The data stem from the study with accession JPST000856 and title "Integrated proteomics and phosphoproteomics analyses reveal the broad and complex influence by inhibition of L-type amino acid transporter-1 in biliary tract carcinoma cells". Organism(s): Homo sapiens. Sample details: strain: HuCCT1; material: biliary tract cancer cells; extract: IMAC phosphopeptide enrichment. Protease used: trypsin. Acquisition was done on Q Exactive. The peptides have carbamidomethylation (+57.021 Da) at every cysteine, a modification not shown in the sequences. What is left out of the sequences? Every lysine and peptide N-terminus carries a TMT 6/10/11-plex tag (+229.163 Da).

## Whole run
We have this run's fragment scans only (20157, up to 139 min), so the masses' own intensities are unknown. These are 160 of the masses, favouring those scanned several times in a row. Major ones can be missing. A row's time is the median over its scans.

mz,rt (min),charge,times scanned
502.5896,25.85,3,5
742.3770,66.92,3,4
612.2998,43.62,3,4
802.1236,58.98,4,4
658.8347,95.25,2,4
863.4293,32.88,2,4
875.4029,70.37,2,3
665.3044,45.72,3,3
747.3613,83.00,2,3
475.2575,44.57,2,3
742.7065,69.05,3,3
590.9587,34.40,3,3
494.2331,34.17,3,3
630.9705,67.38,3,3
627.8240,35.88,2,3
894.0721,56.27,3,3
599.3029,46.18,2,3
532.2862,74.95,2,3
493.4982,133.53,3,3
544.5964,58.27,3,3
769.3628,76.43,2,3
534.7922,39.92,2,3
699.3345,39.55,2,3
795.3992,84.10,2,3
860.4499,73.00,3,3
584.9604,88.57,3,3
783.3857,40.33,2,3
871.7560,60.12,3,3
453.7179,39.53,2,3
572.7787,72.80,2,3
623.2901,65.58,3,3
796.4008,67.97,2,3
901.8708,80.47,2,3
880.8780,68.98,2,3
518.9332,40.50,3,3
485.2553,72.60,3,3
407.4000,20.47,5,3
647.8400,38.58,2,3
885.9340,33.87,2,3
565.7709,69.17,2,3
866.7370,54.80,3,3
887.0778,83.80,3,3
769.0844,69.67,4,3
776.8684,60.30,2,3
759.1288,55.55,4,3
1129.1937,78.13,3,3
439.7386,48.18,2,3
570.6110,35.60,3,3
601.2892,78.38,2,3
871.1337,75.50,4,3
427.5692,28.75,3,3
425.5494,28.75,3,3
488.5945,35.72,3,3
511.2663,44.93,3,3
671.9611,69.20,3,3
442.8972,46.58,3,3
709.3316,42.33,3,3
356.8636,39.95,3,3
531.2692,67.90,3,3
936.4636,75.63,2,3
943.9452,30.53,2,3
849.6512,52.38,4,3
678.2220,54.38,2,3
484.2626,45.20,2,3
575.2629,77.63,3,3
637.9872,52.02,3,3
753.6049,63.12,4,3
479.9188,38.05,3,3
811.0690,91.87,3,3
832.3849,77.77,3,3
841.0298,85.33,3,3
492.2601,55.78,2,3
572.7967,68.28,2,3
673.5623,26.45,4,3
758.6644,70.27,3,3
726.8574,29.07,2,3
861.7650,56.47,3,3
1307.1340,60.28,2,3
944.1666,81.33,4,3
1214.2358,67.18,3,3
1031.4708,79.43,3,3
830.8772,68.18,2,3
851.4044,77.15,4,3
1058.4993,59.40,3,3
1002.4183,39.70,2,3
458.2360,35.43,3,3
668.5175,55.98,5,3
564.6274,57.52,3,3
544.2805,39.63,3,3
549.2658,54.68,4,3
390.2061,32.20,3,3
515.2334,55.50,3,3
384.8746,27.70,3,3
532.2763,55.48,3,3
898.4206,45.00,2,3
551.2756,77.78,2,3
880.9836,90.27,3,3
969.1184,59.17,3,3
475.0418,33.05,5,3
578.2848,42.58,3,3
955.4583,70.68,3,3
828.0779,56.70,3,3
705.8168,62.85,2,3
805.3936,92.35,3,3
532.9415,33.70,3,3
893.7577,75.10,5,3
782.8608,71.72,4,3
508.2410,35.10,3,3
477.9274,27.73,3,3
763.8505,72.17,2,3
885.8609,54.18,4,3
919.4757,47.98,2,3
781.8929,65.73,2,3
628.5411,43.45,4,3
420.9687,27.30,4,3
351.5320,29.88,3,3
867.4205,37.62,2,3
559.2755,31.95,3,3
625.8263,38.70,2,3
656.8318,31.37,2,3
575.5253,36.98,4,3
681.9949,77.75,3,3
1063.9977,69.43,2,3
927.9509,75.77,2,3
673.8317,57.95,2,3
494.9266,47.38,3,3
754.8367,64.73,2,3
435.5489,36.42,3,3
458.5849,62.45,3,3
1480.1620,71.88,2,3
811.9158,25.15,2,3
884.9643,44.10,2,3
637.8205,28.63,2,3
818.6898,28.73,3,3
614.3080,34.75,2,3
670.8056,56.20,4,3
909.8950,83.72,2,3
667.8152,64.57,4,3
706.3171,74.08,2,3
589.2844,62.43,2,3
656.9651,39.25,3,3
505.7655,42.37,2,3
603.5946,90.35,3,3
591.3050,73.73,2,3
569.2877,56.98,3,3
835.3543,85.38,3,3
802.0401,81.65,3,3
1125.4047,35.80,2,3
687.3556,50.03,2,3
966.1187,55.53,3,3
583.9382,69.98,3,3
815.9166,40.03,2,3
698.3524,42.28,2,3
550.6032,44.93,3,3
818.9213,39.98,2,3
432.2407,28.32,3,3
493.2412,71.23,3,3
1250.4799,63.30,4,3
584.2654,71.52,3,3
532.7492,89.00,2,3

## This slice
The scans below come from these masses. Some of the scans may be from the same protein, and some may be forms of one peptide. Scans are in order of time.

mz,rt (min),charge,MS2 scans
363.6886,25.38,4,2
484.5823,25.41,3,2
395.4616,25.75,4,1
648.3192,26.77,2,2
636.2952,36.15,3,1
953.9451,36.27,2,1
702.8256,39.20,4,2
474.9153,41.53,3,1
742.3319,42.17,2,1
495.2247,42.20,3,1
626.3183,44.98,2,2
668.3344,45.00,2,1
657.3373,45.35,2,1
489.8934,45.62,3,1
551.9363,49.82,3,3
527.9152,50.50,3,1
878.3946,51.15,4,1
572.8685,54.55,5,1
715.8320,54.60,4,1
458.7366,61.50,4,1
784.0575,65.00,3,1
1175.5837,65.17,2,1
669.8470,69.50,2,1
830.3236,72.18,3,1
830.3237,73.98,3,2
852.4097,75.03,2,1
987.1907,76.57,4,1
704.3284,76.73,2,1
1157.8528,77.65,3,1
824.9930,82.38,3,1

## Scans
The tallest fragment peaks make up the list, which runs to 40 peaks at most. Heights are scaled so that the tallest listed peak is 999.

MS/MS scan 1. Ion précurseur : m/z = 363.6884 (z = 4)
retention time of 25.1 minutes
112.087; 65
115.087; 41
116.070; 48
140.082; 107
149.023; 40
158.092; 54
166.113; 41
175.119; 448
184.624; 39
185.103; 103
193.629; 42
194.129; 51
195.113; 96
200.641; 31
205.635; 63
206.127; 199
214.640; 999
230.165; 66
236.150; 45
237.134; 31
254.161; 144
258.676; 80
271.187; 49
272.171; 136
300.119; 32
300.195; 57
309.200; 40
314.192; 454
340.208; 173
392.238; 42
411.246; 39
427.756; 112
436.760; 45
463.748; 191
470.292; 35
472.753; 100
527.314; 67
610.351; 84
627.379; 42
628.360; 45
Peaks accounted for: 175.119 is y1 +R | 166.113 is y2++ +R | 214.640 is y3++ +P | 158.092 is y1-NH3 | 314.192 is y2-NH3 | 411.246 is y3-NH3 | 206.127 is y3-NH3++ | 470.292 is b2-NH3 | 527.314 is b3-NH3 | 627.379 is b4-H3PO4 | 463.748 is b7-H3PO4++ | 254.161 is int(PR) | 300.119 is int(PSD) | 112.087 is R-NH3 immonium
Candidates: {"RTGT[Phospho]PSDPRR": "leaning", "RTGTPS[Phospho]DPRR": "doubtful"}
The fragments leave the site open.
From: Catenin delta-1 (CTNND1, O60716)

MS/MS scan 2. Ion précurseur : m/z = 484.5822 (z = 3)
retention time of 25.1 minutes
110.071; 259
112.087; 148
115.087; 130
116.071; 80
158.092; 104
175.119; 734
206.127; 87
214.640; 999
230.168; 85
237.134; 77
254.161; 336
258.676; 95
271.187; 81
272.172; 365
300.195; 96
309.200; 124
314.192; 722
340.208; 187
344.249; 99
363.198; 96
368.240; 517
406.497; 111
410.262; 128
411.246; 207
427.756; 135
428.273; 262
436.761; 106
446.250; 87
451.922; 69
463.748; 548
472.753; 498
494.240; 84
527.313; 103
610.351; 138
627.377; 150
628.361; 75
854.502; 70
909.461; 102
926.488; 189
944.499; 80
Peaks accounted for: 175.119 is y1 +R | 428.273 is y3 +PR | 214.640 is y3++ | 158.092 is y1-NH3 | 314.192 is y2-NH3 | 410.262 is y3-H2O | 411.246 is y3-NH3 | 206.127 is y3-NH3++ | 527.313 is b3-NH3 | 627.377 is b4-H3PO4 | 926.488 is b7-H3PO4 | 463.748 is b7-H3PO4++ | 451.922 is precursor-H3PO4+++ | 254.161 is int(PR) | 112.087 is R-NH3 immonium
Candidates: {"RTGT[Phospho]PSDPRR": "leaning", "RTGTPS[Phospho]DPRR": "doubtful"}
The fragments leave the site open.
From: Catenin delta-1 (CTNND1, O60716)

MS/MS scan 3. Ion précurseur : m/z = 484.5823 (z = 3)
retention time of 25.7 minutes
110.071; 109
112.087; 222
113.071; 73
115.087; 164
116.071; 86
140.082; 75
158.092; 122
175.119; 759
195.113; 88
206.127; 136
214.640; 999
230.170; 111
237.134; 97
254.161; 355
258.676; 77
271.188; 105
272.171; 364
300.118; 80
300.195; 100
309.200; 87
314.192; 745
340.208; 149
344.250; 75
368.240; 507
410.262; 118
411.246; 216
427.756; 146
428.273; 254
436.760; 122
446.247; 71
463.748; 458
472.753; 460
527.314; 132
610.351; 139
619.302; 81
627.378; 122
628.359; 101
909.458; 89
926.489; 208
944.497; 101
Peaks accounted for: 175.119 is y1 +R | 428.273 is y3 +PR | 214.640 is y3++ | 158.092 is y1-NH3 | 314.192 is y2-NH3 | 410.262 is y3-H2O | 411.246 is y3-NH3 | 206.127 is y3-NH3++ | 527.314 is b3-NH3 | 627.378 is b4-H3PO4 | 926.489 is b7-H3PO4 | 463.748 is b7-H3PO4++ | 254.161 is int(PR) | 300.118 is int(PSD) | 112.087 is R-NH3 immonium | 230.170 is intact tag
Candidates: {"RTGT[Phospho]PSDPRR": "leaning", "RTGTPS[Phospho]DPRR": "doubtful"}
The fragments leave the site open.
From: Catenin delta-1 (CTNND1, O60716)

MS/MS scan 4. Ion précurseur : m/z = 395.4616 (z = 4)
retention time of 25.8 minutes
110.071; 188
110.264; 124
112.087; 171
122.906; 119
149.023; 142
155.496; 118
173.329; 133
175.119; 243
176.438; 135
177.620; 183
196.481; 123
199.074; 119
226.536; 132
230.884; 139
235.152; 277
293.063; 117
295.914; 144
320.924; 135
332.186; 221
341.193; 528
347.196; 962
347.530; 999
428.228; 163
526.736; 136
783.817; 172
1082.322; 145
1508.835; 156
Peaks accounted for: -
Candidates: not identified

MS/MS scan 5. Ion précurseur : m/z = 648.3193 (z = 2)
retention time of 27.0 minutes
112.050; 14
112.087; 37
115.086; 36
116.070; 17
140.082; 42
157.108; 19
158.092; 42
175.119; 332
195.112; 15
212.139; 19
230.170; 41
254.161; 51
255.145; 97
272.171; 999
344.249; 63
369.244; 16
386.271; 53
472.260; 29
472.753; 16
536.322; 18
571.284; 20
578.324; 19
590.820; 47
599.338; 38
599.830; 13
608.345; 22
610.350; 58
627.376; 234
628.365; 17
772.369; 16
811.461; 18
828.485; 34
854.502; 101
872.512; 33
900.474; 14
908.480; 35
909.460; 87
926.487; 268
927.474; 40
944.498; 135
Peaks accounted for: 175.119 is y1 +R | 272.171 is y2 +P | 571.284 is y5 +PSD | 386.271 is b1 +R | 157.108 is y1-H2O | 158.092 is y1-NH3 | 254.161 is y2-H2O | 255.145 is y2-NH3 | 627.376 is b4-H3PO4 | 811.461 is b6-H3PO4 | 926.487 is b7-H3PO4 | 599.338 is precursor-H3PO4++ | 112.087 is R-NH3 immonium | 230.170 is intact tag
Candidates: {"RTGT[Phospho]PSDPR": "leaning", "RT[Phospho]GTPSDPR": "doubtful", "RTGTPS[Phospho]DPR": "doubtful"}
The fragments leave the site open.
From: Catenin delta-1 (CTNND1, O60716)

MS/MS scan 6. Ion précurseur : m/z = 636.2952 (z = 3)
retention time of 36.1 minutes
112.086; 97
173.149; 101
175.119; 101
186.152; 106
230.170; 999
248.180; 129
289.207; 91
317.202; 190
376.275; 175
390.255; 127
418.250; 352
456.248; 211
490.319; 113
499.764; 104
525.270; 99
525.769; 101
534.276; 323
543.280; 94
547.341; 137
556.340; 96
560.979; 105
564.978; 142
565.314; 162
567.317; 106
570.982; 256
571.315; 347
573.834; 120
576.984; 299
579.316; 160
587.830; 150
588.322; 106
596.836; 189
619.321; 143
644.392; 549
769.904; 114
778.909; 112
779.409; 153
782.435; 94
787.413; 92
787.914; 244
Peaks accounted for: 376.275 is y1 +K | 490.319 is y2 +N | 547.341 is y3 +G | 644.392 is y4 +P | 317.202 is b1 +S | 418.250 is b2 +T | 456.248 is b7-H3PO4++ | 499.764 is b8-H3PO4++ | 289.207 is a1 | 390.255 is a2 | 112.086 is R-NH3 immonium | 230.170 is intact tag
Candidates: {"STPGS[Phospho]NRSS[Phospho]PGNK": "tentative", "ST[Phospho]PGSNRSS[Phospho]PGNK": "doubtful", "STPGSNRS[Phospho]S[Phospho]PGNK": "doubtful"}
The fragments leave the site open.
From: Isoform 4 of Zinc finger protein 185 (ZNF185, O15231-4) (or a close relative)

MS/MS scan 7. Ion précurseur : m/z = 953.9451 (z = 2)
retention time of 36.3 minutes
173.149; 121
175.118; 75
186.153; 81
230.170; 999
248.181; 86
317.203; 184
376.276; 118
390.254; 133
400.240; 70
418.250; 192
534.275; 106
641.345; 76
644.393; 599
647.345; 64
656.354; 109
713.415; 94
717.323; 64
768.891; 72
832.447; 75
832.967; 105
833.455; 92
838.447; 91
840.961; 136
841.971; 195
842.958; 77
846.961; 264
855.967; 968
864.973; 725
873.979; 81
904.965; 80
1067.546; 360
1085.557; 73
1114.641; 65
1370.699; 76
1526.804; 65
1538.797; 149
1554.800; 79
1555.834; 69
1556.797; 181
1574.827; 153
Peaks accounted for: 376.276 is y1 +K | 644.393 is y4 +PGN | 317.203 is b1 +S | 418.250 is b2 +T | 713.415 is y5-H3PO4 | 400.240 is b2-H2O | 641.345 is b5-H3PO4 | 717.323 is b12-H3PO4++ | 390.254 is a2 | 904.965 is precursor-H3PO4++ | 230.170 is intact tag
Candidates: {"STPGS[Phospho]NRSS[Phospho]PGNK": "doubtful", "STPGSNRS[Phospho]S[Phospho]PGNK": "doubtful", "ST[Phospho]PGSNRSS[Phospho]PGNK": "doubtful", "STPGS[Phospho]NRS[Phospho]SPGNK": "doubtful"}
The fragments leave the site open.
From: Isoform 4 of Zinc finger protein 185 (ZNF185, O15231-4) (or a close relative)

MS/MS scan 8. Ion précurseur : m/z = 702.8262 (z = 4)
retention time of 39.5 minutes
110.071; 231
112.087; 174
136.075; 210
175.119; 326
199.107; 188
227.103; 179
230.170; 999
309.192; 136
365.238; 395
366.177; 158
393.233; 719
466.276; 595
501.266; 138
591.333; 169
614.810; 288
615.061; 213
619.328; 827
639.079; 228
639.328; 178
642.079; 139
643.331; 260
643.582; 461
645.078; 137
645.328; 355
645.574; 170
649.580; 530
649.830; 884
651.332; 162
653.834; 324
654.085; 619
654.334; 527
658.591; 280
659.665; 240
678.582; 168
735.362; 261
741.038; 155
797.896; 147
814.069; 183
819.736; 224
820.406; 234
Peaks accounted for: 175.119 is y1 +R | 466.276 is y4 +PPP | 393.233 is b1 +Y | 619.328 is b3 +PE | 501.266 is b6++ +PER | 365.238 is a1 | 591.333 is a3 | 110.071 is H immonium | 112.087 is R-NH3 immonium | 136.075 is Y immonium | 230.170 is intact tag
Candidates: {"YPEPERPSSRASHS[Phospho]S[Phospho]ERPPPR": "doubtful", "YPEPERPSS[Phospho]RASHSS[Phospho]ERPPPR": "doubtful", "YPEPERPSSRAS[Phospho]HSS[Phospho]ERPPPR": "doubtful", "YPEPERPSS[Phospho]RASHS[Phospho]SERPPPR": "doubtful"}
The fragments leave the site open.
From: Protein transport protein Sec16A (SEC16A, O15027), if the peptide is right

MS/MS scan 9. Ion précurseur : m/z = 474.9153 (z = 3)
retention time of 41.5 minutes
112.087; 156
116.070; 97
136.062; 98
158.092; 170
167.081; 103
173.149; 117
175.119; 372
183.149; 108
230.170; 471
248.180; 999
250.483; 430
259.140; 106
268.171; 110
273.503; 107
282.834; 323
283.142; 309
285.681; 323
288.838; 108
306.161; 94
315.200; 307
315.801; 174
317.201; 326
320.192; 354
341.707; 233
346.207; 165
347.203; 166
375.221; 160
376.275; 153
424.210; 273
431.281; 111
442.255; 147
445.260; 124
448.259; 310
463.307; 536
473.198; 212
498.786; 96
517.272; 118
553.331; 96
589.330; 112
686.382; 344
Peaks accounted for: 175.119 is y1 +R | 347.203 is y3 +AT | 589.330 is y5 +LE | 686.382 is y6 +P | 317.201 is b1 +S | 285.681 is b3++ +PR | 158.092 is y1-NH3 | 259.140 is y2-NH3 | 553.331 is b3-NH3 | 320.192 is b4-H3PO4++ | 442.255 is precursor-H3PO4+++ | 112.087 is R-NH3 immonium | 230.170 is intact tag
Candidates: {"SPRS[Phospho]PLEATR": "confident"}
From: Zinc finger protein 592 (ZNF592, Q92610)

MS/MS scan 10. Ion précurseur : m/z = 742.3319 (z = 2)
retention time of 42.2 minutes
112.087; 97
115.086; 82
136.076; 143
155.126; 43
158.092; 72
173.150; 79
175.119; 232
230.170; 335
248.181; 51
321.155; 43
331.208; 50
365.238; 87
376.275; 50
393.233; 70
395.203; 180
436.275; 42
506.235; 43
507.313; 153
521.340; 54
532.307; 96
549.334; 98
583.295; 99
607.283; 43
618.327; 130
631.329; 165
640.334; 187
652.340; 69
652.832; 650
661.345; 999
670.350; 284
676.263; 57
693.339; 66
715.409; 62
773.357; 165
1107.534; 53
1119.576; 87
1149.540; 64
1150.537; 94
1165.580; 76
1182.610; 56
Peaks accounted for: 175.119 is y1 +R | 395.203 is y3 +GY | 393.233 is b1 +Y | 549.334 is b2 +R | 158.092 is y1-NH3 | 321.155 is y2-NH3 | 506.235 is y4-H2O | 607.283 is y5-CH4SO | 532.307 is b2-NH3 | 715.409 is b4-H3PO4 | 365.238 is a1 | 521.340 is a2 | 693.339 is precursor-H3PO4++ | 112.087 is R-NH3 immonium | 136.076 is Y immonium | 230.170 is intact tag
Candidates: {"YRPS[Phospho]M[Oxidation]EGYR": "confident"}
From: Catenin delta-1 (CTNND1, O60716)

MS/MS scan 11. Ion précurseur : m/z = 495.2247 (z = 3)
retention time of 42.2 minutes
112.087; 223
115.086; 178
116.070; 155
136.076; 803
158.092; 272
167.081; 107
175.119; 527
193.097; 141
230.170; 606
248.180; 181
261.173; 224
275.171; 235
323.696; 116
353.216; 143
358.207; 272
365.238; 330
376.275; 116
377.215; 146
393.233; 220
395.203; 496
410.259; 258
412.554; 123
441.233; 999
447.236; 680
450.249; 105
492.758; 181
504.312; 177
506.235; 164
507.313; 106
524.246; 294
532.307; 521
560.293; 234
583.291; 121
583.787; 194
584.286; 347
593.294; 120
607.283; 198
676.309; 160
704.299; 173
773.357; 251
The same neutral mass as scan 10, at another charge and at about the same time. Recurring here: scan 10's b1, y1 and y3.
Peaks accounted for: 175.119 is y1 +R | 395.203 is y3 +GY | 524.246 is y4 +E | 393.233 is b1 +Y | 275.171 is b2++ +R | 323.696 is b3++ +P | 158.092 is y1-NH3 | 506.235 is y4-H2O | 607.283 is y5-CH4SO | 532.307 is b2-NH3 | 358.207 is b4-H3PO4++ | 365.238 is a1 | 112.087 is R-NH3 immonium | 136.076 is Y immonium | 230.170 is intact tag
Candidates: {"YRPS[Phospho]M[Oxidation]EGYR": "confident"}
From: Catenin delta-1 (CTNND1, O60716)

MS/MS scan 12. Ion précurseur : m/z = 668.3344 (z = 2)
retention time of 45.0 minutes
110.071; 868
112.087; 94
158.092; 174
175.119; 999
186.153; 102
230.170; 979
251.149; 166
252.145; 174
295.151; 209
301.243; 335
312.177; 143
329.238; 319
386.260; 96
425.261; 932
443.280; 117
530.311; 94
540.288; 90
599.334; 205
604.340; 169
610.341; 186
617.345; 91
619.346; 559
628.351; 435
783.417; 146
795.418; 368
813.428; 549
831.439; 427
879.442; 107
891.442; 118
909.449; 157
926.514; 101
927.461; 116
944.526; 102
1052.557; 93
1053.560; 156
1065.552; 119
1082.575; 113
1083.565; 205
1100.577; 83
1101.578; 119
Peaks accounted for: 175.119 is y1 +R | 312.177 is y2 +H | 425.261 is y3 +L | 540.288 is y4 +D | 329.238 is b1 +V | 386.260 is b2 +G | 443.280 is b3 +G | 530.311 is b4 +S | 158.092 is y1-NH3 | 295.151 is y2-NH3 | 909.449 is y9-H3PO4 | 599.334 is b5-H3PO4 | 813.428 is b7-H3PO4 | 926.514 is b8-H3PO4 | 301.243 is a1 | 619.346 is precursor-H3PO4++ | 251.149 is int(LH) | 110.071 is H immonium | 112.087 is R-NH3 immonium | 230.170 is intact tag
Candidates: {"VGGSS[Phospho]VDLHR": "fairly confident"}
From: Catenin delta-1 (CTNND1, O60716)

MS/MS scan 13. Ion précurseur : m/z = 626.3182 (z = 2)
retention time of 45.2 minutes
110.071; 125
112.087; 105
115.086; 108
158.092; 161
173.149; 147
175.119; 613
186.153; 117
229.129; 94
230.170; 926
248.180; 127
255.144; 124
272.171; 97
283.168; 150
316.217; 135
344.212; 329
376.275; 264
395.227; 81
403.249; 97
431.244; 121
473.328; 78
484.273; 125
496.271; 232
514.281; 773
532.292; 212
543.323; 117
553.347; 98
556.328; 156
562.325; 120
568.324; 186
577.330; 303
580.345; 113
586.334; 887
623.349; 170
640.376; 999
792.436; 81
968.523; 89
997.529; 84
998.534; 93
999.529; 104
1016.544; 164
Peaks accounted for: 175.119 is y1 +R | 543.323 is y5 | 640.376 is y6 +P | 344.212 is b1 +N | 431.244 is b2 +S | 158.092 is y1-NH3 | 229.129 is y2-NH3 | 623.349 is y6-NH3 | 514.281 is b3-H3PO4 | 316.217 is a1 | 403.249 is a2 | 577.330 is precursor-H3PO4++ | 395.227 is int(PPSL) | 112.087 is R-NH3 immonium | 230.170 is intact tag
Candidates: {"NST[Phospho]PPSLAR": "confident"}
From: Zinc finger C2HC domain-containing protein 1A (ZC2HC1A, Q96GY0)

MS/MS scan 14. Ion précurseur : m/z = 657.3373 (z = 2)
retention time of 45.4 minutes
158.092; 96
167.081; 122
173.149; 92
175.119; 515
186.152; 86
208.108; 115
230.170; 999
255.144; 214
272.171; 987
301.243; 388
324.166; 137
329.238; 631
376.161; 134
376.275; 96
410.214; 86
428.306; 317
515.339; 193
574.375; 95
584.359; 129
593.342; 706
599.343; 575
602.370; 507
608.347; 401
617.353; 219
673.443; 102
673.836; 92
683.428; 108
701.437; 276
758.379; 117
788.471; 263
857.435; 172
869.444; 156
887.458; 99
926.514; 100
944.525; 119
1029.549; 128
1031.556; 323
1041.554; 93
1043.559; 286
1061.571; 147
Peaks accounted for: 175.119 is y1 +R | 272.171 is y2 +P | 329.238 is b1 +V | 428.306 is b2 +V | 515.339 is b3 +S | 602.370 is b4 +S | 701.437 is b5 +V | 788.471 is b6 +S | 158.092 is y1-NH3 | 255.144 is y2-NH3 | 887.458 is y9-H3PO4 | 584.359 is b4-H2O | 683.428 is b5-H2O | 944.525 is b8-H3PO4 | 301.243 is a1 | 574.375 is a4 | 673.443 is a5 | 608.347 is precursor-H3PO4++ | 230.170 is intact tag
Candidates: {"VVSSVSSS[Phospho]PR": "fairly confident", "VVSSVSS[Phospho]SPR": "doubtful"}
The fragments leave the site open.
From: Lysine-specific demethylase 5A (KDM5A, P29375)

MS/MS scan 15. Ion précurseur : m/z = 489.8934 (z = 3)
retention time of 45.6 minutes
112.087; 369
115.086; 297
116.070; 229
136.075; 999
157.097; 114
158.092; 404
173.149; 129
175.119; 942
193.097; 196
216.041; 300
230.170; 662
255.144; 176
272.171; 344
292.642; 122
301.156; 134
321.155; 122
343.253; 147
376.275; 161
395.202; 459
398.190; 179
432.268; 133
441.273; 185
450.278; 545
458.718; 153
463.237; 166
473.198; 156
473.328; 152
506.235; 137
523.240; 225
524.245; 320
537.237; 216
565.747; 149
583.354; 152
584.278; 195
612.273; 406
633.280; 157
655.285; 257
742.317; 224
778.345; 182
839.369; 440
Relative to scan 11, the neutral mass is about 15.99 Da lighter. Recurring here: that scan's y1, y3 and y4.
Peaks accounted for: 175.119 is y1 +R | 395.202 is y3 +GY | 524.245 is y4 +E | 655.285 is y5 +M | 742.317 is y6 +S | 839.369 is y7 +P | 473.198 is b1 +Y[Phospho] | 537.237 is b6++ | 565.747 is b7++ +G | 158.092 is y1-NH3 | 321.155 is y2-NH3 | 506.235 is y4-H2O | 612.273 is b2-NH3 | 398.190 is b4-H2O++ | 112.087 is R-NH3 immonium | 136.075 is Y immonium | 216.041 is Y(ph) immonium | 230.170 is intact tag
Candidates: {"Y[Phospho]RPSMEGYR": "confident"}
From: Catenin delta-1 (CTNND1, O60716)

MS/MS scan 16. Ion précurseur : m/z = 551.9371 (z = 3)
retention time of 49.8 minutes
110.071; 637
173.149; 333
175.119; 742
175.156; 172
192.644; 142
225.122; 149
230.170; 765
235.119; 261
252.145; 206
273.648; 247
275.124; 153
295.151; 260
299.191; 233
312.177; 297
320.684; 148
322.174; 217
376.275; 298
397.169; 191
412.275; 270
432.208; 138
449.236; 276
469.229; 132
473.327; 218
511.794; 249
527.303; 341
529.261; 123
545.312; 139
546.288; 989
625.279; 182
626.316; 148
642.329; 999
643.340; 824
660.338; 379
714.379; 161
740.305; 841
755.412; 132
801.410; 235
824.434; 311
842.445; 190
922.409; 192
Peaks accounted for: 175.119 is y1 +R | 312.177 is y2 +H | 449.236 is y3 +H | 225.122 is y3++ | 546.288 is y4 +P | 273.648 is y4++ | 643.340 is y5 +P | 322.174 is y5++ | 714.379 is y6 +A | 801.410 is y7 +S | 397.169 is b1 +S[Phospho] | 625.279 is b3 +LD | 740.305 is b4 +D | 295.151 is y2-NH3 | 432.208 is y3-NH3 | 529.261 is y4-NH3 | 626.316 is y5-NH3 | 412.275 is b2-H3PO4 | 527.303 is b3-H3PO4 | 642.329 is b4-H3PO4 | 755.412 is b5-H3PO4 | 842.445 is b6-H3PO4 | 922.409 is b6-H2O | 235.119 is int(PH) | 275.124 is int(HH) | 469.229 is int(PPHH) | 110.071 is H immonium | 230.170 is intact tag
Candidates: {"S[Phospho]LDDLSAPPHHR": "confident"}
From: Coiled-coil domain-containing protein 85C (CCDC85C, A6NKD9)

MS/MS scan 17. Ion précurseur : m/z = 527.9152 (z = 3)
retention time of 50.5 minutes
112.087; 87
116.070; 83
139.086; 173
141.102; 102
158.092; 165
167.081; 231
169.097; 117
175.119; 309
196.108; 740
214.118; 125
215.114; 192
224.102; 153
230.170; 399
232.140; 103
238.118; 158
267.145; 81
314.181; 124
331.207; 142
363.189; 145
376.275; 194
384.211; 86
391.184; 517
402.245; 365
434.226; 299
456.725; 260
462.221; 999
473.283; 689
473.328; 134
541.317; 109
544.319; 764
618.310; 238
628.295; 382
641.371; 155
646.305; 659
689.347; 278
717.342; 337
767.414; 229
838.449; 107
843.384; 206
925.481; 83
Peaks accounted for: 175.119 is y1 +R | 232.140 is y2 +G | 331.207 is y3 +V | 402.245 is y4 +A | 473.283 is y5 +A | 544.319 is y6 +A | 641.371 is y7 +P | 158.092 is y1-NH3 | 215.114 is y2-NH3 | 314.181 is y3-NH3 | 767.414 is y9-H3PO4 | 384.211 is y9-H3PO4++ | 838.449 is y10-H3PO4 | 925.481 is y11-H3PO4 | 214.118 is int(AAA) | 112.087 is R-NH3 immonium | 230.170 is intact tag
Candidates: {"CAPSAGS[Phospho]PAAAVGR with an M+1 precursor": "confident"}
From: 7SK snRNA methylphosphate capping enzyme (MEPCE, Q7L2J0)

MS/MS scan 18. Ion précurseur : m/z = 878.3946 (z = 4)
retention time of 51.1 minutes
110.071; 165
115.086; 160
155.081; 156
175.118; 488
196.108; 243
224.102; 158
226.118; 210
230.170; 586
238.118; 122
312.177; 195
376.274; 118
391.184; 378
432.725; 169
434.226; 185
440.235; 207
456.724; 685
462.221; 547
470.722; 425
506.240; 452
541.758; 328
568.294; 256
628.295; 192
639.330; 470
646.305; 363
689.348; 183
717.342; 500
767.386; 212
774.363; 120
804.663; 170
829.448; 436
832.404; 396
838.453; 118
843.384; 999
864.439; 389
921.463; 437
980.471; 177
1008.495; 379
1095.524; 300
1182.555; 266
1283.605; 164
Peaks accounted for: 175.118 is y1 +R | 312.177 is y2 +H | 440.235 is y3 +Q | 568.294 is y4 +Q | 639.330 is y5 +A | 767.386 is y6 +Q | 864.439 is y7 +P | 432.725 is y7++ | 921.463 is y8 +G | 1008.495 is y9 +S | 1095.524 is y10 +S | 1182.555 is y11 +S | 1283.605 is y12 +T | 226.118 is int(PGA) | 110.071 is H immonium | 230.170 is intact tag
Candidates: {"CAPS[Phospho]AGS[Phospho]PAAAVGRESPGAAATSSSGPQAQQHR with an M+2 precursor": "tentative", "CAPSAGS[Phospho]PAAAVGRES[Phospho]PGAAATSSSGPQAQQHR with an M+2 precursor": "doubtful", "CAPS[Phospho]AGSPAAAVGRES[Phospho]PGAAATSSSGPQAQQHR with an M+2 precursor": "doubtful"}
The fragments leave the site open.
From: 7SK snRNA methylphosphate capping enzyme (MEPCE, Q7L2J0)

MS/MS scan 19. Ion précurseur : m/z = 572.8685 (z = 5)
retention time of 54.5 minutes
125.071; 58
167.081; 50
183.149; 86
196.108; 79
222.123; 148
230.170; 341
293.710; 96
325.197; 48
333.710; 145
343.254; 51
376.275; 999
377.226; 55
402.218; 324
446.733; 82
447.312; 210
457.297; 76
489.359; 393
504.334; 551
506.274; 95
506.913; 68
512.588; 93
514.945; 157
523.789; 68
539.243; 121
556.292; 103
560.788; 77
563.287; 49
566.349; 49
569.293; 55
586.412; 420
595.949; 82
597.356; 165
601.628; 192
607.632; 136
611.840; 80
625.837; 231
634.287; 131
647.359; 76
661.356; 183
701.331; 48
Peaks accounted for: 376.275 is y1 +K | 489.359 is y2 +L | 586.412 is y3 +P | 293.710 is y3++ | 402.218 is b2 +GD | 446.733 is b6-H3PO4++ | 560.788 is b8-H3PO4++ | 230.170 is intact tag
Candidates: {"GDHNRT[Phospho]LDRS[Phospho]GDLGDM[Oxidation]EPLK": "fairly confident"}
From: Catenin delta-1 (CTNND1, O60716)

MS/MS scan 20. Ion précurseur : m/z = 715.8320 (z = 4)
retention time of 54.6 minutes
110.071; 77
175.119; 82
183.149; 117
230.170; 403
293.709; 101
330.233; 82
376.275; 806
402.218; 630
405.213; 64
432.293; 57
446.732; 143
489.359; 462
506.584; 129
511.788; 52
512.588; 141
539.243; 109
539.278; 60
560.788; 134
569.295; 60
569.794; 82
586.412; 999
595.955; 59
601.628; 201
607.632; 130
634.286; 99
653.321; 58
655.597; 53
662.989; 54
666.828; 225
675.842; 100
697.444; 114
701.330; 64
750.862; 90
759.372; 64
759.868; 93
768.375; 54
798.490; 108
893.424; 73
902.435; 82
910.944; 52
Same neutral mass as scan 19, at another charge and at about the same time. Shared peaks include that scan's b2, y1, y2, y3 and y3++.
Peaks accounted for: 376.275 is y1 +K | 489.359 is y2 +L | 586.412 is y3 +P | 293.709 is y3++ | 402.218 is b2 +GD | 539.278 is b3 +H | 653.321 is b4 +N | 405.213 is b5++ +R | 697.444 is y4-H2O | 798.490 is y5-CH4SO | 446.732 is b6-H3PO4++ | 560.788 is b8-H3PO4++ | 110.071 is H immonium | 230.170 is intact tag
Candidates: {"GDHNRT[Phospho]LDRS[Phospho]GDLGDM[Oxidation]EPLK": "confident"}
From: Catenin delta-1 (CTNND1, O60716)

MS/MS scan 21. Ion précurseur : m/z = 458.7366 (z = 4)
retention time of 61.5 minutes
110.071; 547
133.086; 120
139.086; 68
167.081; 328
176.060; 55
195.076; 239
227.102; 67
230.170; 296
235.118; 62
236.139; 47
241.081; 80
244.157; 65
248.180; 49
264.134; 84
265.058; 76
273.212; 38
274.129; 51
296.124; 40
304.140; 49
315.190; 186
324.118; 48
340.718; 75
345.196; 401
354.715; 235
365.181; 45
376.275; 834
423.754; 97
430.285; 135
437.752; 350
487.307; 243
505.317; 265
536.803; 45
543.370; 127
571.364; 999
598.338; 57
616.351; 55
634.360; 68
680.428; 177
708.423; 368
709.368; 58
Peaks accounted for: 376.275 is y1 +K | 505.317 is y2 +E | 634.360 is y3 +E | 345.196 is b1 +D | 571.364 is b3 +LL | 708.423 is b4 +H | 354.715 is b4++ | 487.307 is y2-H2O | 244.157 is y2-H2O++ | 616.351 is y3-H2O | 437.752 is b6-H3PO4++ | 430.285 is a2 | 543.370 is a3 | 680.428 is a4 | 227.102 is int(PE) | 235.118 is int(HP) | 265.058 is int(PS[Phospho]) | 110.071 is H immonium | 230.170 is intact tag
Candidates: {"DLLHPS[Phospho]PEEEK": "confident"}
From: Small ribosomal subunit protein eS27 (RPS27, P42677)

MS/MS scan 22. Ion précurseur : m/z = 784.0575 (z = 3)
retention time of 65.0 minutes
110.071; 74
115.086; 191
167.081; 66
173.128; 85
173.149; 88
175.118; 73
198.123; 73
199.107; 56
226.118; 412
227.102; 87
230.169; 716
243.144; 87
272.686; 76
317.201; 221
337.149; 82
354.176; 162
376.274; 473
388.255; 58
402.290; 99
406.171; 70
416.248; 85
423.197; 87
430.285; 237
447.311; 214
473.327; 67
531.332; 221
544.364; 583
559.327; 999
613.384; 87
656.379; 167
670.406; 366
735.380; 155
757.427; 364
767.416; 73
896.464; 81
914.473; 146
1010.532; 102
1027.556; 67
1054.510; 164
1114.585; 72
Peaks accounted for: 376.274 is y1 +K | 447.311 is y2 +A | 544.364 is y3 +P | 272.686 is y3++ | 317.201 is b1 +S | 430.285 is b2 +L | 559.327 is b3 +E | 656.379 is b4 +P | 1010.532 is b7 +EPQ | 613.384 is y4-H3PO4 | 670.406 is y5-H3PO4 | 914.473 is y7-H3PO4 | 1027.556 is y8-H3PO4 | 1114.585 is y9-H3PO4 | 767.416 is b5-H2O | 402.290 is a2 | 531.332 is a3 | 198.123 is int(PQ-CO) | 199.107 is int(EP-CO) | 226.118 is int(PQ) | 227.102 is int(EP) | 354.176 is int(PQQ) | 230.169 is intact tag
Candidates: {"SLEPEPQQSLEDGS[Phospho]PAK": "confident"}
From: Protein HID1 (HID1, Q8IV36)

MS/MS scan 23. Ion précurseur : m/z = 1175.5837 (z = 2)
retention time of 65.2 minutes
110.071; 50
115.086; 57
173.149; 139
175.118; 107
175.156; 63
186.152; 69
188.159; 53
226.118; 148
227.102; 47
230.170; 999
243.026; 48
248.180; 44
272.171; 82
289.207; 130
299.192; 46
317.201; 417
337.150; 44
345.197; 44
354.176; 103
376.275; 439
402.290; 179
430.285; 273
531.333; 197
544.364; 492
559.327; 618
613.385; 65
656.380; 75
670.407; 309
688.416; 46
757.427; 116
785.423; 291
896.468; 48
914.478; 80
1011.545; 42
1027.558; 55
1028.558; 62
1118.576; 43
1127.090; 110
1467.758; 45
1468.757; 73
Same neutral mass as scan 22, in a different charge state and at about the same time. Recurring here: that scan's b1, b2, b3, b4, y1 and y3.
Peaks accounted for: 376.275 is y1 +K | 544.364 is y3 +PA | 317.201 is b1 +S | 430.285 is b2 +L | 559.327 is b3 +E | 656.380 is b4 +P | 785.423 is b5 +E | 1467.758 is b11 | 613.385 is y4-H3PO4 | 670.407 is y5-H3PO4 | 914.478 is y7-H3PO4 | 1027.558 is y8-H3PO4 | 289.207 is a1 | 402.290 is a2 | 531.333 is a3 | 757.427 is a5 | 226.118 is int(PQ) | 227.102 is int(EP) | 354.176 is int(PQQ) | 230.170 is intact tag | 1028.558 is y8-H3PO4 isotope | 1468.757 is b11 isotope
Candidates: {"SLEPEPQQSLEDGS[Phospho]PAK": "confident"}
From: Protein HID1 (HID1, Q8IV36)

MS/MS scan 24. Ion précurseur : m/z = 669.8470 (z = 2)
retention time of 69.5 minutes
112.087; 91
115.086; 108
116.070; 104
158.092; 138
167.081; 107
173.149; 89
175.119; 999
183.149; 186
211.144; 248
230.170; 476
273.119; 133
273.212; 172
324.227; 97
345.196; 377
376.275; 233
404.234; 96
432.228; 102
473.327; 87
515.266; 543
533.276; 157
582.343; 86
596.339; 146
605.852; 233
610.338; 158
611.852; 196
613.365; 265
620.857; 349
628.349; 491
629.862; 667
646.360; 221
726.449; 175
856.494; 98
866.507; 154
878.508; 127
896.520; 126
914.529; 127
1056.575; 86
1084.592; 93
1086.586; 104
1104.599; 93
Peaks accounted for: 175.119 is y1 +R | 613.365 is y5 | 726.449 is y6 +L | 345.196 is b1 +D | 432.228 is b2 +S | 158.092 is y1-NH3 | 273.119 is y2-NH3 | 596.339 is y5-NH3 | 896.520 is y8-H3PO4 | 515.266 is b3-H3PO4 | 628.349 is b4-H3PO4 | 404.234 is a2 | 620.857 is precursor-H3PO4++ | 183.149 is int(LP-CO) | 211.144 is int(LP) | 324.227 is int(LPL) | 112.087 is R-NH3 immonium | 230.170 is intact tag
Candidates: {"DST[Phospho]LPLIDR": "confident"}
From: Catenin delta-1 (CTNND1, O60716)

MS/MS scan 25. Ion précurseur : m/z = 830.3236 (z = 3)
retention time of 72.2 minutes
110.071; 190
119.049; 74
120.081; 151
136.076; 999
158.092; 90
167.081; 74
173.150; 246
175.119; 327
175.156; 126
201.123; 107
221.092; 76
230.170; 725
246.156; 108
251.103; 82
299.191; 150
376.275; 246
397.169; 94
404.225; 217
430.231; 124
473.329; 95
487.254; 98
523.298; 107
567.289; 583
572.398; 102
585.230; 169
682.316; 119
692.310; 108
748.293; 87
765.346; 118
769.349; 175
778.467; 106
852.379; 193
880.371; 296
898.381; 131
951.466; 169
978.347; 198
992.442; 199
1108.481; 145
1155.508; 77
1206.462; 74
Peaks accounted for: 175.119 is y1 +R | 246.156 is y2 +A | 404.225 is y4 +GT | 567.289 is y5 +Y | 682.316 is y6 +D | 769.349 is y7 +S | 397.169 is b1 +S[Phospho] | 585.230 is b3 +MG | 748.293 is b4 +Y | 978.347 is b6 +DD | 1206.462 is b8 +LD | 158.092 is y1-NH3 | 852.379 is y8-CH4SO | 898.381 is y8-H2O | 430.231 is b2-H3PO4 | 487.254 is b3-H3PO4 | 765.346 is b5-H3PO4 | 880.371 is b6-H3PO4 | 1108.481 is b8-H3PO4 | 221.092 is int(GY) | 136.076 is Y immonium | 230.170 is intact tag
Candidates: {"S[Phospho]MGYDDLDYGM[Oxidation]M[Oxidation]SDYGTAR": "confident"}
From: Catenin delta-1 (CTNND1, O60716)

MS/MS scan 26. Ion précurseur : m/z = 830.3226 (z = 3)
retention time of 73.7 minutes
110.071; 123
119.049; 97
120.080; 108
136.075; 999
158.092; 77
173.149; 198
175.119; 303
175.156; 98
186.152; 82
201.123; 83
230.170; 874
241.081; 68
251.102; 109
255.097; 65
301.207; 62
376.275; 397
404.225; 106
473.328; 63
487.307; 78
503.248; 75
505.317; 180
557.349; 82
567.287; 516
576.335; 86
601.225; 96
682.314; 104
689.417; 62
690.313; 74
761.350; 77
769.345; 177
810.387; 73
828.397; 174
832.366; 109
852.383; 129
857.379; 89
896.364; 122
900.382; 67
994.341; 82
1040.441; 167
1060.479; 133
Same precursor as scan 25. A modification may sit on another residue here, which would move the fragments between the two sites. Recurring here: scan 25's y1, y4, y5, y6 and y7.
Peaks accounted for: 175.119 is y1 +R | 404.225 is y4 +GTA | 567.287 is y5 +Y | 682.314 is y6 +D | 769.345 is y7 +S | 900.382 is y8 +M | 601.225 is b3 +S[Phospho]M[Oxidation]G | 994.341 is b6 +YDD | 158.092 is y1-NH3 | 1040.441 is y10-CH4SO | 503.248 is b3-H3PO4 | 896.364 is b6-H3PO4 | 136.075 is Y immonium | 230.170 is intact tag
Candidates: {"S[Phospho]M[Oxidation]GYDDLDYGM[Oxidation]MSDYGTAR": "fairly confident"}
From: Catenin delta-1 (CTNND1, O60716)

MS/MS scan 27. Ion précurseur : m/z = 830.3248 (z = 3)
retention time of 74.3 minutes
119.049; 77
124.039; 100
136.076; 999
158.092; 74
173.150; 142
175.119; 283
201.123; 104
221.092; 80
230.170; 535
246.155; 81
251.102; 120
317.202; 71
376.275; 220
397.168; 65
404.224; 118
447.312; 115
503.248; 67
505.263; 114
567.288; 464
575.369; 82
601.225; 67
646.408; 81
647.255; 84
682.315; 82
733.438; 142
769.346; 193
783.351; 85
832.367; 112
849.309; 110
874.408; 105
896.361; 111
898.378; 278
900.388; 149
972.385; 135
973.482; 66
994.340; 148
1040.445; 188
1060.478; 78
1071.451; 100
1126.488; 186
The same precursor as scan 25, but 2 min later. A modification may sit on another residue here, which would move the fragments between the two sites. The peaks in common include that scan's y1, y2, y4, y5, y6 and y7.
Peaks accounted for: 175.119 is y1 +R | 246.155 is y2 +A | 404.224 is y4 +GT | 567.288 is y5 +Y | 682.315 is y6 +D | 769.346 is y7 +S | 317.202 is b1 +S | 505.263 is b3 +MG | 783.351 is b5 +YD | 898.378 is b6 +D | 1126.488 is b8 +LD | 158.092 is y1-NH3 | 221.092 is int(GY) | 136.076 is Y immonium | 230.170 is intact tag
Candidates: {"SMGYDDLDY[Phospho]GM[Oxidation]M[Oxidation]SDYGTAR": "fairly confident", "SMGYDDLDYGM[Oxidation]M[Oxidation]S[Phospho]DYGTAR": "doubtful"}
The fragments leave the site open.
From: Catenin delta-1 (CTNND1, O60716)

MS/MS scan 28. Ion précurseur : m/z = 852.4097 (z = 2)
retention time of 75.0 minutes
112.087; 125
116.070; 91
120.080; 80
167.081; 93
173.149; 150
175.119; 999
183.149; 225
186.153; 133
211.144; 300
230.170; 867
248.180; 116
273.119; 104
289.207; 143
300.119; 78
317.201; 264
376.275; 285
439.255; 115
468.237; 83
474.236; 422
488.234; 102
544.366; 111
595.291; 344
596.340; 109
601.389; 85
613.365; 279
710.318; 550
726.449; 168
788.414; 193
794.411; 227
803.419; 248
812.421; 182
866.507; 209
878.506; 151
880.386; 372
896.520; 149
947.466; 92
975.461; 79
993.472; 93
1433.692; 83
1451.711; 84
Compared with scan 24, the neutral mass is about 365.13 Da heavier. Recurring here: that scan's y1, y5 and y6. Moved by the same mass: that scan's b1 to 710.318 (b4 here).
Peaks accounted for: 175.119 is y1 +R | 613.365 is y5 | 726.449 is y6 +L | 317.201 is b1 +S | 595.291 is b3 +YD | 710.318 is b4 +D | 273.119 is y2-NH3 | 596.340 is y5-NH3 | 896.520 is y8-H3PO4 | 880.386 is b6-H3PO4 | 993.472 is b7-H3PO4 | 289.207 is a1 | 803.419 is precursor-H3PO4++ | 183.149 is int(LP-CO) | 211.144 is int(LP) | 439.255 is int(PLID) | 112.087 is R-NH3 immonium | 230.170 is intact tag
Candidates: {"SYDDST[Phospho]LPLIDR": "tentative", "SYDDS[Phospho]TLPLIDR": "doubtful"}
The fragments leave the site open.
From: Catenin delta-1 (CTNND1, O60716)

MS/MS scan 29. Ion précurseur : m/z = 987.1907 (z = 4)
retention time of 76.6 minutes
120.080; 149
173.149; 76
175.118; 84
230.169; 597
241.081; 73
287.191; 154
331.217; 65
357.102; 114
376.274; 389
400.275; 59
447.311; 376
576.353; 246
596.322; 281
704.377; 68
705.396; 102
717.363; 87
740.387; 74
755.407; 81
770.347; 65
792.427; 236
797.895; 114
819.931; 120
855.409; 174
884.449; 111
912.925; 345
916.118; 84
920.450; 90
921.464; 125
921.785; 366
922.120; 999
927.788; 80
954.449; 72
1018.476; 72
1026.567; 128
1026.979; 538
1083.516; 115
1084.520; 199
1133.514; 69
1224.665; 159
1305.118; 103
Peaks accounted for: 376.274 is y1 +K | 447.311 is y2 +A | 576.353 is y3 +E | 705.396 is y4 +E | 792.427 is y5 +S | 921.464 is y6 +E | 331.217 is b1 +T | 704.377 is b6 | 920.450 is b8 +TD | 740.387 is b11++ +SKD | 797.895 is b12++ +D | 855.409 is b13++ +D | 912.925 is b14++ +D | 1026.979 is b16++ +ID | 1083.516 is b17++ +L | 1018.476 is b16-NH3++ | 120.080 is F immonium | 230.169 is intact tag
Candidates: {"TTGSGATDSKDDDDIDLFGS[Phospho]DDEEESEEAK": "confident"}
From: Elongation factor 1-beta (EEF1B2, P24534)

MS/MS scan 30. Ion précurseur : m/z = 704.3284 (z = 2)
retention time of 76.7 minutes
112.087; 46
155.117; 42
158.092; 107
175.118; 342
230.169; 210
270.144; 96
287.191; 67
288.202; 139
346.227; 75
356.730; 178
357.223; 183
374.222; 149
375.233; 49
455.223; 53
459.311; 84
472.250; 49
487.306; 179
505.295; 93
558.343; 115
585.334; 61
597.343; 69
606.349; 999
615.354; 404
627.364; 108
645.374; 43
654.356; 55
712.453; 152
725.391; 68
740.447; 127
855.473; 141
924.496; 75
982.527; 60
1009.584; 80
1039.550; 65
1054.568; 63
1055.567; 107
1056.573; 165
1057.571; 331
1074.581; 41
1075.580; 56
Peaks accounted for: 175.118 is y1 +R | 288.202 is y2 +L | 287.191 is b1 +G | 374.222 is b2 +S | 487.306 is b3 +L | 558.343 is b4 +A | 158.092 is y1-NH3 | 357.223 is y3-H3PO4 | 472.250 is y4-H3PO4 | 585.334 is y5-H3PO4 | 627.364 is b5-H3PO4 | 740.447 is b6-H3PO4 | 855.473 is b7-H3PO4 | 346.227 is a2 | 459.311 is a3 | 112.087 is R-NH3 immonium | 230.169 is intact tag
Candidates: {"GSLAS[Phospho]LDS[Phospho]LR": "confident"}
From: Catenin delta-1 (CTNND1, O60716)

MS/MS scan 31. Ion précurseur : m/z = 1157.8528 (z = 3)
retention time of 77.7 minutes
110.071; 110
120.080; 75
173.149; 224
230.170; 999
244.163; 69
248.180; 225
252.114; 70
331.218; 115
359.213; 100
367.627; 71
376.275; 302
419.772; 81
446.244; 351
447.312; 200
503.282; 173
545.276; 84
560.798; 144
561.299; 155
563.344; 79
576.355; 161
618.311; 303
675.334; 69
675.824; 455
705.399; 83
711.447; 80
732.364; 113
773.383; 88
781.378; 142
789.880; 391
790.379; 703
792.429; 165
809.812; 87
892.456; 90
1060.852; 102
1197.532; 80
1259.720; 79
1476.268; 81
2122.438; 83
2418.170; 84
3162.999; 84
Compared with scan 29, the neutral mass is about 474.20 Da lighter. Recurring here: scan 29's b1, y1, y2, y3, y4 and y5. Moved by the same mass, divided by the ion's charge: scan 29's b8 to 446.244 (b2 here), b11++ to 503.282 (b5++ here), b12++ to 560.798 (b6++ here), b13++ to 618.311 (b7++ here), b14++ to 675.824 (b8++ here).
Peaks accounted for: 376.275 is y1 +K | 447.312 is y2 +A | 576.355 is y3 +E | 705.399 is y4 +E | 792.429 is y5 +S | 331.218 is b1 +T | 446.244 is b2 +D | 503.282 is b5++ +SKD | 560.798 is b6++ +D | 618.311 is b7++ +D | 675.824 is b8++ +D | 732.364 is b9++ +I | 789.880 is b10++ +D | 120.080 is F immonium | 230.170 is intact tag | 561.299 is b6++ isotope | 790.379 is b10++ isotope
Candidates: {"TDSKDDDDIDLFGS[Phospho]DDEEESEEAK": "confident"}
From: Elongation factor 1-beta (EEF1B2, P24534)

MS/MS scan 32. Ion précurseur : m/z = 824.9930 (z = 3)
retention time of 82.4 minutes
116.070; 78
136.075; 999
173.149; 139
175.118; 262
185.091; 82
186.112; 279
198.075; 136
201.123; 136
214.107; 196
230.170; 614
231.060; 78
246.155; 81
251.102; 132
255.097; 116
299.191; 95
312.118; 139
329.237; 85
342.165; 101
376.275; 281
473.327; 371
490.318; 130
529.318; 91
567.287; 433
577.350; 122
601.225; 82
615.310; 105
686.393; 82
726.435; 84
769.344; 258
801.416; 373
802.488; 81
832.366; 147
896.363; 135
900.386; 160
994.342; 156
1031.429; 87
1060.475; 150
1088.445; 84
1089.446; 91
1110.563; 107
Against scan 26, this peptide measures about 15.99 Da lighter. Shared peaks include that scan's b3, b6, y1, y5, y7 and y8.
Peaks accounted for: 175.118 is y1 +R | 246.155 is y2 +A | 567.287 is y5 +YGT | 769.344 is y7 +SD | 900.386 is y8 +M | 1031.429 is y9 +M | 1088.445 is y10 +G | 601.225 is b3 +S[Phospho]M[Oxidation]G | 994.342 is b6 +YDD | 896.363 is b6-H3PO4 | 136.075 is Y immonium | 230.170 is intact tag | 1089.446 is y10 isotope
Candidates: {"S[Phospho]M[Oxidation]GYDDLDYGMMSDYGTAR": "confident"}
From: Catenin delta-1 (CTNND1, O60716)

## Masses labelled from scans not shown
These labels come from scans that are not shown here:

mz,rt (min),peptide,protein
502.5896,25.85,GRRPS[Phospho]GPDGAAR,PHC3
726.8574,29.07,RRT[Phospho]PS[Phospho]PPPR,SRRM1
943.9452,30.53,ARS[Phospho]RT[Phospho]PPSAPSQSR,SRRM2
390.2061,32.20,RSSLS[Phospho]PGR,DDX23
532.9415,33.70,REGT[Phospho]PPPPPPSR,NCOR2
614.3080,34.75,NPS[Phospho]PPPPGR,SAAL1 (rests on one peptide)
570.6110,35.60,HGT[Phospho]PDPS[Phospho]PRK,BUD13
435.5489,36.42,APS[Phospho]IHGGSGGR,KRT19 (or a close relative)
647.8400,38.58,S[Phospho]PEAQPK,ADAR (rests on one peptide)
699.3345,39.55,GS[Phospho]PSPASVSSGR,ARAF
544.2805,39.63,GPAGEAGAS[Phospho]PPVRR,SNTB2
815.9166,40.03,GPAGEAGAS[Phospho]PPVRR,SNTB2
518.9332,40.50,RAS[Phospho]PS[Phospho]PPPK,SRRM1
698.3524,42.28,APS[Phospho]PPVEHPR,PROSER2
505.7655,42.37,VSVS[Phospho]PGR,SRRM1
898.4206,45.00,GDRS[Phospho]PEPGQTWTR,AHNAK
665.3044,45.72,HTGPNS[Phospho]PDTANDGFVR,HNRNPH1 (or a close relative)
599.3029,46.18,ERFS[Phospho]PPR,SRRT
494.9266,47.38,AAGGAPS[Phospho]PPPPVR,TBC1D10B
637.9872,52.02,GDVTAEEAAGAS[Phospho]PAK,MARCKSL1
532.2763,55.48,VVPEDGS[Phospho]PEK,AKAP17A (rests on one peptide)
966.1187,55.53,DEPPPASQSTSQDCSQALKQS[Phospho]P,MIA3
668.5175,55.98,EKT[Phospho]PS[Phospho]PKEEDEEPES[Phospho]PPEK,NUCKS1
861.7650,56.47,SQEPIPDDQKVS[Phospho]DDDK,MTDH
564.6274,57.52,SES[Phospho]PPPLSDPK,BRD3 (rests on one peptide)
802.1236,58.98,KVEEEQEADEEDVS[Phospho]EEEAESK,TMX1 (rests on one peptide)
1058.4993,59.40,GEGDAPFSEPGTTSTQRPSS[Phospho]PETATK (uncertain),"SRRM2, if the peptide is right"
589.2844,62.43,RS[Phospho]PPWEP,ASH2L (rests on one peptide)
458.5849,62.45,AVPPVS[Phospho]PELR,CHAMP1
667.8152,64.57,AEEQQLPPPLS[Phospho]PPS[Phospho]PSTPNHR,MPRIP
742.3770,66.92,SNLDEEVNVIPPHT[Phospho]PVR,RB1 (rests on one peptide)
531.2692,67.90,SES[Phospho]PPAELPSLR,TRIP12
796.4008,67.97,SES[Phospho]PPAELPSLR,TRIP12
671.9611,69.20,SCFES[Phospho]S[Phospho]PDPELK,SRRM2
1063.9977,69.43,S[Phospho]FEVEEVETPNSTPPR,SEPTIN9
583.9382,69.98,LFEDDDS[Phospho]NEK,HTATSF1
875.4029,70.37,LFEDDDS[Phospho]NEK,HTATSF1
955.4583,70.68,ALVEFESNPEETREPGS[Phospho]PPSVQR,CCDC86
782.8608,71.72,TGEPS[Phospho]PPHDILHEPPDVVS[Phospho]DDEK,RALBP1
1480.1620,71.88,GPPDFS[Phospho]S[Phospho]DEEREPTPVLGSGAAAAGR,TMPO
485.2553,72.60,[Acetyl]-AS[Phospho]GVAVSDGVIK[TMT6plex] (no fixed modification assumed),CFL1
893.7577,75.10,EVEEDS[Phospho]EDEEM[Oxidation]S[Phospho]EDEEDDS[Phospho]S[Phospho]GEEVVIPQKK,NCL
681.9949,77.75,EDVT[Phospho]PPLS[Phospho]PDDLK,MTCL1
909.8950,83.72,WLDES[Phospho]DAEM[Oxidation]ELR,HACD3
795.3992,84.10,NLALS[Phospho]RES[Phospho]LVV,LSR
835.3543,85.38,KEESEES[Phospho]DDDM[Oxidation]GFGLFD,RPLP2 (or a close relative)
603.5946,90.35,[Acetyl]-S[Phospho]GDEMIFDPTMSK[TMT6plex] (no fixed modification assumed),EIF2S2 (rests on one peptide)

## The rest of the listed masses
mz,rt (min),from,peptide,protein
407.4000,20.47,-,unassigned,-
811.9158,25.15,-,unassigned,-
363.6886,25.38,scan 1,RTGT[Phospho]PSDPRR (site uncertain),CTNND1
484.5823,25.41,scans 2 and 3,RTGT[Phospho]PSDPRR (site uncertain),CTNND1
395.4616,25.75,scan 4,unassigned,-
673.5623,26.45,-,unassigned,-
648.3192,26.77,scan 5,RTGT[Phospho]PSDPR (site uncertain),CTNND1
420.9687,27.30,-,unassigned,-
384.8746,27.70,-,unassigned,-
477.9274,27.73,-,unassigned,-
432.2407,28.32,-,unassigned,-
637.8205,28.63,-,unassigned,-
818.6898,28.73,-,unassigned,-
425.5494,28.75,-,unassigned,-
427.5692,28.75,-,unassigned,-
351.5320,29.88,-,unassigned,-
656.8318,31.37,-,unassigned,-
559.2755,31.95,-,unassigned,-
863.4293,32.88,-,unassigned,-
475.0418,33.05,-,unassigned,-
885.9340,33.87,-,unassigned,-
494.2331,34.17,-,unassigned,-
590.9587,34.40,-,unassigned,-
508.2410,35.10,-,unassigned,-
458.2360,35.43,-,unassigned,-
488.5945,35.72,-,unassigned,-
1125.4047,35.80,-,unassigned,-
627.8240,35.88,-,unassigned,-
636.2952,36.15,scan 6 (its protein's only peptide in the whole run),STPGS[Phospho]NRSS[Phospho]PGNK (site uncertain),ZNF185 (or a close relative) (rests on one peptide)
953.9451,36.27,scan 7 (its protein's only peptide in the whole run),STPGS[Phospho]NRSS[Phospho]PGNK (site uncertain),ZNF185 (or a close relative) (rests on one peptide)
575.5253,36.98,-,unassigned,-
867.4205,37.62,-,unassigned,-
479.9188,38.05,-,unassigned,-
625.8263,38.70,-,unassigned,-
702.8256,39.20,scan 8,YPEPERPSSRASHS[Phospho]S[Phospho]ERPPPR (only a guess),"SEC16A, if the peptide is right"
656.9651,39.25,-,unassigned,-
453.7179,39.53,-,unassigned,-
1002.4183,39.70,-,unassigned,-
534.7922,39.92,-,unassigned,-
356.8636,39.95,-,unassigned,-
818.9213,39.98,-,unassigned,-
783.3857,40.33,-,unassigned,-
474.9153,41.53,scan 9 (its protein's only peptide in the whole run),SPRS[Phospho]PLEATR,ZNF592 (rests on one peptide)
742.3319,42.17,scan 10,YRPS[Phospho]M[Oxidation]EGYR,CTNND1
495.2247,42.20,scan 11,YRPS[Phospho]M[Oxidation]EGYR,CTNND1
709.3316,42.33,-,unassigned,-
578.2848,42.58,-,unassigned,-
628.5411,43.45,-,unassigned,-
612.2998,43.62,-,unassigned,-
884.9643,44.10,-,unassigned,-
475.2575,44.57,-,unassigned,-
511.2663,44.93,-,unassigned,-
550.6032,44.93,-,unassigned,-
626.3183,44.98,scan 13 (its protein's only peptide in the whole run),NST[Phospho]PPSLAR,ZC2HC1A (rests on one peptide)
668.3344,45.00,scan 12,VGGSS[Phospho]VDLHR,CTNND1
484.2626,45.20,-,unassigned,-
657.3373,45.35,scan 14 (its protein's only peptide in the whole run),VVSSVSSS[Phospho]PR (site uncertain),KDM5A (rests on one peptide)
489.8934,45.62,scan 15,Y[Phospho]RPSMEGYR,CTNND1
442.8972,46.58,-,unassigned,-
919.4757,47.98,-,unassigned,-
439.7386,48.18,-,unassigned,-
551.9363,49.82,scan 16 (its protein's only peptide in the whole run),S[Phospho]LDDLSAPPHHR,CCDC85C (rests on one peptide)
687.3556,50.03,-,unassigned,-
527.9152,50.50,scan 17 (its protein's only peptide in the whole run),CAPSAGS[Phospho]PAAAVGR with an M+1 precursor,MEPCE (rests on one peptide)
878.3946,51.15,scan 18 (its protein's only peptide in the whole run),CAPS[Phospho]AGS[Phospho]PAAAVGRESPGAAATSSSGPQAQQHR with an M+2 precursor (site uncertain),MEPCE (rests on one peptide)
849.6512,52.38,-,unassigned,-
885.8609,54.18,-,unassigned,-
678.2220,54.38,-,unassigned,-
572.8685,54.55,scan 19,GDHNRT[Phospho]LDRS[Phospho]GDLGDM[Oxidation]EPLK,CTNND1
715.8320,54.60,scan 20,GDHNRT[Phospho]LDRS[Phospho]GDLGDM[Oxidation]EPLK,CTNND1
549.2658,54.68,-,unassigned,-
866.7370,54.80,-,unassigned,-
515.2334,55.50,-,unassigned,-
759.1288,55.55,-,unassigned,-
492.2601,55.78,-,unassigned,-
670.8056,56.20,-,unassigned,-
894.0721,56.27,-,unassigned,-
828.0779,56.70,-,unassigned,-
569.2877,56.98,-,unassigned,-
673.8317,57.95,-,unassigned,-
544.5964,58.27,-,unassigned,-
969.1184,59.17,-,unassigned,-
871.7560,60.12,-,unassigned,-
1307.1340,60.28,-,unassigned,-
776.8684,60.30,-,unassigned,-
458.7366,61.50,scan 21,DLLHPS[Phospho]PEEEK,RPS27
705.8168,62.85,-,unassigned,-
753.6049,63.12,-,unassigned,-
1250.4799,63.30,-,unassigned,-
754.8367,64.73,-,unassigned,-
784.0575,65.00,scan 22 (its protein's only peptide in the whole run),SLEPEPQQSLEDGS[Phospho]PAK,HID1 (rests on one peptide)
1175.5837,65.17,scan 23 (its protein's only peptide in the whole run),SLEPEPQQSLEDGS[Phospho]PAK,HID1 (rests on one peptide)
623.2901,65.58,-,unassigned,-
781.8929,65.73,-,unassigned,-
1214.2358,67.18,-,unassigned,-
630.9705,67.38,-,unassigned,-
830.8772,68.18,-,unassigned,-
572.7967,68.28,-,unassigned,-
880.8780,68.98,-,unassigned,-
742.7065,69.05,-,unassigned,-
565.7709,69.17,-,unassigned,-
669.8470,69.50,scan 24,DST[Phospho]LPLIDR,CTNND1
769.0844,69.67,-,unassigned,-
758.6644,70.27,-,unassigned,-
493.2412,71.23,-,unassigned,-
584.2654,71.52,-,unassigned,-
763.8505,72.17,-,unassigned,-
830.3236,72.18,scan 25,S[Phospho]MGYDDLDYGM[Oxidation]M[Oxidation]SDYGTAR,CTNND1
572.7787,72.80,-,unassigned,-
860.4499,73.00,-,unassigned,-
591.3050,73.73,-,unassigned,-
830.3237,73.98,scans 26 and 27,SMGYDDLDY[Phospho]GM[Oxidation]M[Oxidation]SDYGTAR (site uncertain),CTNND1
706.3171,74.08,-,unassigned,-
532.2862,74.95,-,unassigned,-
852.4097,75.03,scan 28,SYDDST[Phospho]LPLIDR (site uncertain),CTNND1
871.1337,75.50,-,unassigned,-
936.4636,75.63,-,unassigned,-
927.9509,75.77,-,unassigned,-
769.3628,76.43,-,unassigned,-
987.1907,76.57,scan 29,TTGSGATDSKDDDDIDLFGS[Phospho]DDEEESEEAK,EEF1B2
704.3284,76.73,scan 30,GSLAS[Phospho]LDS[Phospho]LR,CTNND1
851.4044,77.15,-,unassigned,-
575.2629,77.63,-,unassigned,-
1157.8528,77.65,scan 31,TDSKDDDDIDLFGS[Phospho]DDEEESEEAK,EEF1B2
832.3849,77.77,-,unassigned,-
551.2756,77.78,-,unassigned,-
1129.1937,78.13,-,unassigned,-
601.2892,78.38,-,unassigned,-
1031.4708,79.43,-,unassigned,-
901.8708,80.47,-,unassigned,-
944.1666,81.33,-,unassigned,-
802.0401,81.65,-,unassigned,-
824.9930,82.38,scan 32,S[Phospho]M[Oxidation]GYDDLDYGMMSDYGTAR,CTNND1
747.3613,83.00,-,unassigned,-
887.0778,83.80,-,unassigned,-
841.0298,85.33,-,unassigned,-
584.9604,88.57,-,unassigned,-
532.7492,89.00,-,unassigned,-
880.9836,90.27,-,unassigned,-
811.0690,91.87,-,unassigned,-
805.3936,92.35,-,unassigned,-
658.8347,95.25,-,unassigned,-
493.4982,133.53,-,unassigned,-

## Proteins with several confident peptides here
- Scans 1, 2, 3, 5, 10, 11, 12, 15, 19, 20, 24, 25, 26, 27, 28, 30 and 32: 9 peptides of Catenin delta-1 (CTNND1, O60716). These scans cover residues 241-249, 265-274, 288-316, 345-354, 864-875 and 911-930 of its 968 residues.
- Scans 17 and 18: 2 peptides of 7SK snRNA methylphosphate capping enzyme (MEPCE, Q7L2J0). These scans cover residues 54-86 of its 689 residues.
- Scans 29 and 31: 2 peptides of Elongation factor 1-beta (EEF1B2, P24534). These scans cover residues 87-116 of its 225 residues.